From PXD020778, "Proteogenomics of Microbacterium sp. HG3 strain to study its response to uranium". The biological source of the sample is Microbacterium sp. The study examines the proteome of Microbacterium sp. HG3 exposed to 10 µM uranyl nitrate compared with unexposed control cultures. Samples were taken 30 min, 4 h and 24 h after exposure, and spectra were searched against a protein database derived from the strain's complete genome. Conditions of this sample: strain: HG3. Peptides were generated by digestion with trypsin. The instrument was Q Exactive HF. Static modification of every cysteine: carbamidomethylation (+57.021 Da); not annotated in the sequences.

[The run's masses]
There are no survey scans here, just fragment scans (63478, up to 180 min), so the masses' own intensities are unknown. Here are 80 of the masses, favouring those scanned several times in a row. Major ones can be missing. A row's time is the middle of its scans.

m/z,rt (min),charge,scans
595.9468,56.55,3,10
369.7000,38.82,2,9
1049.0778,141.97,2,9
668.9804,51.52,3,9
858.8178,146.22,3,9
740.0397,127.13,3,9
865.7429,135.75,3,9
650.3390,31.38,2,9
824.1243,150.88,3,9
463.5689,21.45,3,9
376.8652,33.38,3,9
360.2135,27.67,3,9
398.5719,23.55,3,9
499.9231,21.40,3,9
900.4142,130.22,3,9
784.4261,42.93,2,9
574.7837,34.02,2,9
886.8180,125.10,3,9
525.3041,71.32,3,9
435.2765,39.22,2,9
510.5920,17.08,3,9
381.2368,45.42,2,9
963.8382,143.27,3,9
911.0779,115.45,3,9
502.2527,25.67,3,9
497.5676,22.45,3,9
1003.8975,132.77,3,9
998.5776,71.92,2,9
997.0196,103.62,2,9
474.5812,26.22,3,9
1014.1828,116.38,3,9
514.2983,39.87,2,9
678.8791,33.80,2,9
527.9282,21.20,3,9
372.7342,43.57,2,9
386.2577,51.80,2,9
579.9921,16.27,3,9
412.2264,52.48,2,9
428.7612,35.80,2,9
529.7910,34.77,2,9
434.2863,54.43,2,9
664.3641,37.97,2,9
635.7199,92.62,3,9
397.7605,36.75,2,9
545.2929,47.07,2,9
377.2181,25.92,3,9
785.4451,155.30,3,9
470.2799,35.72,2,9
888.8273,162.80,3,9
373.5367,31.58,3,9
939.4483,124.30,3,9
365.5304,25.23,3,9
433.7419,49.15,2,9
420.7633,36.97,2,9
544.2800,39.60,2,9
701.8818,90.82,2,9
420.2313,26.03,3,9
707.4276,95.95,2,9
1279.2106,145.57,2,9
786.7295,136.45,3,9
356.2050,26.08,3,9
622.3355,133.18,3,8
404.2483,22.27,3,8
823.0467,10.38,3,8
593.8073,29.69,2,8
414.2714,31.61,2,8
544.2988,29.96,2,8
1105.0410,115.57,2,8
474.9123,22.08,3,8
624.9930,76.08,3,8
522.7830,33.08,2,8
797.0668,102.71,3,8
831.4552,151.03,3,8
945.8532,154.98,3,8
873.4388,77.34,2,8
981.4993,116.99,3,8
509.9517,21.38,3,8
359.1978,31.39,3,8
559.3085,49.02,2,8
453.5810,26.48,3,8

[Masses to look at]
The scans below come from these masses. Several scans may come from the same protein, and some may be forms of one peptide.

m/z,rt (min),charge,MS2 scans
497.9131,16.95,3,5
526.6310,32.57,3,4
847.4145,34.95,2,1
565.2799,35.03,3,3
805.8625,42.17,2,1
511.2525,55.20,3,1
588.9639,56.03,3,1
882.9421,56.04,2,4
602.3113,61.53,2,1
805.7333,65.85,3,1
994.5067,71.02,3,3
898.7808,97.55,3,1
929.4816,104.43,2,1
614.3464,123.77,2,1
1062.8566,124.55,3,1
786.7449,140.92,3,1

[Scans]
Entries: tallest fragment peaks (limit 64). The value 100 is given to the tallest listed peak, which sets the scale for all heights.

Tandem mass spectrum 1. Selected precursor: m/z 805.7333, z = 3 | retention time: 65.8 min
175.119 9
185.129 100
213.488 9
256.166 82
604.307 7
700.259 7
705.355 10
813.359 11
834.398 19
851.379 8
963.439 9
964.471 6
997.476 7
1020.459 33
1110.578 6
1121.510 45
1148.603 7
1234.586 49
Possible identities:
#1 ALAICTVSDHIITGEETTAQER (uncertain, 45%)
#2 ALAICTVSDHILTGEETTAQER (uncertain, 45%)
Peak labels, assuming the first:
y1: 175.119
b2: 185.129
b3: 256.166
y5: 604.307
y6: 705.355
y7: 834.398
y8: 963.439
y9: 1020.459
y10: 1121.510
y11: 1234.586

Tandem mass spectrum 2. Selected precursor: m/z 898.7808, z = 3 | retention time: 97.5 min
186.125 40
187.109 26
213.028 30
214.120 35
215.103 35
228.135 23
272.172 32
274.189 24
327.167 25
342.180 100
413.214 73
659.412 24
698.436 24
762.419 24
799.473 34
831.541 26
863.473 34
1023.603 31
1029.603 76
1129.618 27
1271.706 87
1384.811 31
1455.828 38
Possible identities: unassigned

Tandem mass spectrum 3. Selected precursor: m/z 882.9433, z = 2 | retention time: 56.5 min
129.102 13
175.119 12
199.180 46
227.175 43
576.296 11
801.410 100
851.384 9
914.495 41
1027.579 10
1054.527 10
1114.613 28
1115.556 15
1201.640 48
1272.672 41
Possible identities:
#1 TGGNYASSLLPQAEASAK (probable, 90%)
Peak labels:
y1-H2O: 129.102
internal LL-CO: 199.180
internal LL: 227.175
y6: 576.296
y8: 801.410
b9: 851.384
y9: 914.495
y10: 1027.579
y11: 1114.613
y12: 1201.640
y13: 1272.672

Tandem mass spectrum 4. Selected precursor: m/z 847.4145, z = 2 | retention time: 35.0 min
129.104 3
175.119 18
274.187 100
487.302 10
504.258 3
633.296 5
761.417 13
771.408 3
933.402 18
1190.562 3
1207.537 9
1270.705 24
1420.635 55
Possible identities:
#1 RAFEEGGADLSATDVR (probable, 90%)
Peak labels:
y1: 175.119
y2: 274.187
b4: 504.258
b5: 633.296
y7: 761.417
b9: 933.402
y12: 1190.562
b14: 1420.635

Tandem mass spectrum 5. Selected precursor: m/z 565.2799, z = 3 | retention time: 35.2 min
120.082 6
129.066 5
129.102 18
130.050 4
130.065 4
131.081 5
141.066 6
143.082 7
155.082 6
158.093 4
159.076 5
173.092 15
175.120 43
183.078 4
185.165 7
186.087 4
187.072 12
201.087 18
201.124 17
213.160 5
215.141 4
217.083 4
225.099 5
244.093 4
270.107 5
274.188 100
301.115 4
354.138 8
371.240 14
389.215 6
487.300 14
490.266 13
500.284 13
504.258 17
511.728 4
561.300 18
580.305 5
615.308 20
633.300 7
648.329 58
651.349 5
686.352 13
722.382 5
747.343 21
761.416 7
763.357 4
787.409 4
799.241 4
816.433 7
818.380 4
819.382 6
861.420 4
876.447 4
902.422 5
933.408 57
Same neutral mass as scan 4, in a different charge state and at about the same time. Shared peaks include scan 4's b4, b5, b9, y1, y2 and y7.
Possible identities:
#1 RAFEEGGADLSATDVR (probable, 90%)
Peak labels:
imm(F): 120.082
internal GA: 129.066
internal SA-CO: 131.081
internal SA-H2O: 141.066
internal AT-H2O: 155.082
y1-NH3: 158.093
internal SA: 159.076
internal AT: 173.092
y1: 175.120
internal GGA: 186.087
internal EG: 187.072
internal LS: 201.124
internal TD: 217.083
internal EGG: 244.093
y2: 274.188
internal GGAD: 301.115
y3: 389.215
y4: 490.266
b4: 504.258
y5: 561.300
b5: 633.300
y6: 648.329
b7: 747.343
y7: 761.416
b8: 818.380
y8: 876.447
b9: 933.408

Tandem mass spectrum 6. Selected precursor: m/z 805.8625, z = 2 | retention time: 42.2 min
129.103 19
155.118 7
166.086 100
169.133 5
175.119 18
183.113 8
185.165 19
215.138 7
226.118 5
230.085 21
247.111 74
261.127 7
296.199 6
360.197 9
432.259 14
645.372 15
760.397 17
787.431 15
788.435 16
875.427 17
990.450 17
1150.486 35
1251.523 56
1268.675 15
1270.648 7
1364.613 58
Possible identities:
#1 VM(ox)LTCDDDNVGSIR (secure, 99%)
Peak labels:
y1: 175.119
b2-CH4SO: 183.113
internal LT: 215.138
b2: 247.111
internal M(ox)L: 261.127
b3-CH4SO: 296.199
b3: 360.197
y4: 432.259
y6: 645.372
y7: 760.397
y8: 875.427
y9: 990.450
y10: 1150.486
y11: 1251.523
y12: 1364.613

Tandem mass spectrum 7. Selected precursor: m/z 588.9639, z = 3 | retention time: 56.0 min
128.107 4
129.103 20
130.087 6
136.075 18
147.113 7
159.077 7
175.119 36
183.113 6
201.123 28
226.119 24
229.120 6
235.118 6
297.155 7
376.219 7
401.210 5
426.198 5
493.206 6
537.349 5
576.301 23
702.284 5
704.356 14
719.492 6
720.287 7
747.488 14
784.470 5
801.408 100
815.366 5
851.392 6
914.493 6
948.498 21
Same neutral mass as scan 3, at another charge and at about the same time. The peaks in common include that scan's b9, y6, y8 and y9.
Possible identities:
#1 TGGNYASSLLPQAEASAK (probable, 90%)
Peak labels:
y1-H2O: 129.103
y1-NH3: 130.087
imm(Y): 136.075
y1: 147.113
b2: 159.077
y2-NH3: 201.123
internal PQ: 226.119
internal PQA: 297.155
y4: 376.219
y8++: 401.210
internal PQAE: 426.198
b5: 493.206
y6: 576.301
y7: 704.356
b8-H2O: 720.287
y8: 801.408
b9: 851.392
y9: 914.493

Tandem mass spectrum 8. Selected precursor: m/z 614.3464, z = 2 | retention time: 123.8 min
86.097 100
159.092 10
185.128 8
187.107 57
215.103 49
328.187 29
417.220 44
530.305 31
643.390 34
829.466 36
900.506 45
Possible identities:
#1 DVIAWLLGGGAR (secure, 99%)
Peak labels:
imm(L/I): 86.097
imm(W): 159.092
internal IA: 185.128
a2: 187.107
b2: 215.103
b3: 328.187
y5: 417.220
y6: 530.305
y7: 643.390
y8: 829.466
y9: 900.506

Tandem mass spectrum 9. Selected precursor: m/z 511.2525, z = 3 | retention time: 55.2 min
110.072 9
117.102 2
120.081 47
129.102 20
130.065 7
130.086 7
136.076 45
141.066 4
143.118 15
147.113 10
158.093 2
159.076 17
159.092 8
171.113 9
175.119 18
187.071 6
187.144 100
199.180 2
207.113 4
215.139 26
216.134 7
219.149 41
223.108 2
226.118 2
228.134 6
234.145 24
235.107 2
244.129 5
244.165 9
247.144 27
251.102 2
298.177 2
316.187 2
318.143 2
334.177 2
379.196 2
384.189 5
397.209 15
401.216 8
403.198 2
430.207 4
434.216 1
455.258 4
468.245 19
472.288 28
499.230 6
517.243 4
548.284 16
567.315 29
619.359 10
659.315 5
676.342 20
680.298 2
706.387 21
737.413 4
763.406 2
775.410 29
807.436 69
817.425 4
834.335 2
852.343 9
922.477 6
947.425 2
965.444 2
Possible identities:
#1 KDWSYDGIVAYSK (secure, 99%)
Peak labels:
y1-H2O: 129.102
y1-NH3: 130.086
imm(Y): 136.076
y1: 147.113
imm(W): 159.092
a2: 216.134
b2-H2O: 226.118
y2: 234.145
b2: 244.129
internal VAY: 334.177
y3-H2O: 379.196
y3: 397.209
b3: 430.207
y4: 468.245
b4-H2O: 499.230
b4: 517.243
y5: 567.315
b5: 680.298
y7: 737.413
b7-H2O: 834.335
b7: 852.343
b8-H2O: 947.425
b8: 965.444
Probable co-eluting peptide: TLTSFPSIR, charge 2, m/z 511.29; its peaks: y1 175.119, b2 215.139, b3 316.187, y4 472.288, y5 619.359, y6 706.387, y7 807.436

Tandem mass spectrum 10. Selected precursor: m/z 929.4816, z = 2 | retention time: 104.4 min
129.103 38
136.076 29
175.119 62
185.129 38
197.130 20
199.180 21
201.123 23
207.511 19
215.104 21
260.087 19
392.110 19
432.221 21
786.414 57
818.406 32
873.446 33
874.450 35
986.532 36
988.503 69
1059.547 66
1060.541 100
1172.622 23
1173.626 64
Possible identities:
#1 LAESGDLLAAVSALDEAGR (probable, 90%)
Peak labels:
y1: 175.119
b2: 185.129
internal SGD: 260.087
y4: 432.221
y8: 818.406
y10: 988.503
y11: 1059.547
y12: 1172.622

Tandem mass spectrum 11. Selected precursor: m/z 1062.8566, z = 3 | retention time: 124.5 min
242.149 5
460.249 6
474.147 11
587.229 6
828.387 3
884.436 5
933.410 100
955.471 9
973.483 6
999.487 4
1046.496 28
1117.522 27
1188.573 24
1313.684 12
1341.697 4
Possible identities:
#1 TATLDESLAALQVIADDGDVAALPTCDVADR (uncertain, 60%)
Peak labels:
internal LQ: 242.149
y4: 460.249
b9-H2O: 884.436
y8: 933.410
b10-H2O: 955.471
b10: 973.483
y9: 1046.496
y10: 1117.522
y11: 1188.573
b13: 1313.684

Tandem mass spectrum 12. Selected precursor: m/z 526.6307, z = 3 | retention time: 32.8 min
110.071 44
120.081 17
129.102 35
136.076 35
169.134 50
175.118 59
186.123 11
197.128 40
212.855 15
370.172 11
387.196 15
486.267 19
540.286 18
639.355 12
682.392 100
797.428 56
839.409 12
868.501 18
Possible identities:
#1 TRPNAVTGVPVVPDR (secure, 99%)
Peak labels:
internal VP-CO: 169.134
y1: 175.118
internal VP: 197.128
y3-NH3: 370.172
y3: 387.196
y4: 486.267
b5: 540.286
b6: 639.355
y6: 682.392
b8: 797.428

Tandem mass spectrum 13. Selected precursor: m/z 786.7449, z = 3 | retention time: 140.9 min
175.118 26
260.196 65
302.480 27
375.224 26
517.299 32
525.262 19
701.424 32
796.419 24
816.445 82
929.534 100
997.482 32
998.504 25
Possible identities:
#1 TPGAAVEGLSGGMSTLIDALAADLK (probable, 90%)
Peak labels:
y2: 260.196
y3: 375.224
y5: 517.299
y7: 701.424
b9: 796.419
y8: 816.445
y9: 929.534
b12: 997.482

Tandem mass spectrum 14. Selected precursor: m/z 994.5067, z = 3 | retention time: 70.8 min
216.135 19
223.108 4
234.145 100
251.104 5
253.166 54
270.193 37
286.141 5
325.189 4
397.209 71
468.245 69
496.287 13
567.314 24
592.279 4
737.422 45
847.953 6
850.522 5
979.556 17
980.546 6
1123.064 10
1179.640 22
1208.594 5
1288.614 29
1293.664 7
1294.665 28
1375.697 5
Relative to scan 9, the neutral mass is about 1449.76 Da heavier. Shared peaks include that scan's y2, y3, y4 and y5.
Possible identities:
#1 LRPEQLIEAEDRKDWSYDGIVAYSK (secure, 99%)
Peak labels:
y2-H2O: 216.135
internal SY-CO: 223.108
y2: 234.145
internal SY: 251.104
b2-NH3: 253.166
b2: 270.193
internal DGI: 286.141
y3: 397.209
y4: 468.245
b4: 496.287
y5: 567.314
b7: 850.522
b8: 979.556
b10: 1179.640
y11: 1288.614
b11: 1294.665

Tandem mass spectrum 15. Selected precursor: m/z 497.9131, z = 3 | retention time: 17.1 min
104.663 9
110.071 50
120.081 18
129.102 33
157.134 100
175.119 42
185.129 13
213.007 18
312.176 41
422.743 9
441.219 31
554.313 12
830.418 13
Possible identities:
#1 ALM(ox)SDKEFIEHR (secure, 99%)
Peak labels:
imm(H): 110.071
imm(F): 120.081
a2: 157.134
y1: 175.119
b2: 185.129
y2: 312.176
y3: 441.219
y4: 554.313
y6: 830.418

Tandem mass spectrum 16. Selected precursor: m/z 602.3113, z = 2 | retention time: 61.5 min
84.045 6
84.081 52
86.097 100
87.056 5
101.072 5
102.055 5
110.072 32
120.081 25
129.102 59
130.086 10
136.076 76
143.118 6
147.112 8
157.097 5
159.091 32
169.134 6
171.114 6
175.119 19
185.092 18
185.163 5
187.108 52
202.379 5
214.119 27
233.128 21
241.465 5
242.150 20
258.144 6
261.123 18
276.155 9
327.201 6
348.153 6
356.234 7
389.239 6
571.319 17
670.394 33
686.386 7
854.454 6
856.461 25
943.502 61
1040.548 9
Possible identities:
#1 YPSWVERVPA (secure, 99%)
Peak labels:
imm(E-H2O): 84.045
imm(E): 102.055
imm(Y): 136.076
internal PS-CO: 157.097
imm(W): 159.091
internal PS: 185.092
y2: 187.108
a2: 233.128
b2: 261.123
b3: 348.153
y5: 571.319
y6: 670.394
y7: 856.461
y8: 943.502
y9: 1040.548

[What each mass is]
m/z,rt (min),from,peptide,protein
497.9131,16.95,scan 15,ALM(ox)SDKEFIEHR,Cytochrome bc1 complex Rieske iron-sulfur subunit (A0AAD3X840)
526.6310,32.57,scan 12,TRPNAVTGVPVVPDR,-
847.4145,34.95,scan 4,RAFEEGGADLSATDVR,-
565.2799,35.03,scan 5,RAFEEGGADLSATDVR,-
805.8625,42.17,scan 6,VM(ox)LTCDDDNVGSIR,-
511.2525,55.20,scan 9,KDWSYDGIVAYSK,Cytochrome bc1 complex Rieske iron-sulfur subunit (A0AAD3X840)
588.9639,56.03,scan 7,TGGNYASSLLPQAEASAK,-
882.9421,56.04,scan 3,TGGNYASSLLPQAEASAK,-
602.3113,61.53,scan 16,YPSWVERVPA,-
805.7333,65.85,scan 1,ALAICTVSDHIITGEETTAQER (I or L uncertain),-
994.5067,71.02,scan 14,LRPEQLIEAEDRKDWSYDGIVAYSK,Cytochrome bc1 complex Rieske iron-sulfur subunit (A0AAD3X840)
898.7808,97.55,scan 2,unknown,-
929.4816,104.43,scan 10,LAESGDLLAAVSALDEAGR,-
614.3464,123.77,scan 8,DVIAWLLGGGAR,-
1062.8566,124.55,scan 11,TATLDESLAALQVIADDGDVAALPTCDVADR (uncertain),-
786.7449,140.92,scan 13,TPGAAVEGLSGGMSTLIDALAADLK,-

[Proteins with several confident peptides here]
- Scans 9, 14 and 15: 3 peptides of Cytochrome bc1 complex Rieske iron-sulfur subunit (F6W70_10195, A0AAD3X840, Microbacterium maritypicum). These scans cover residues 114-125 and 258-282 of its 358 residues.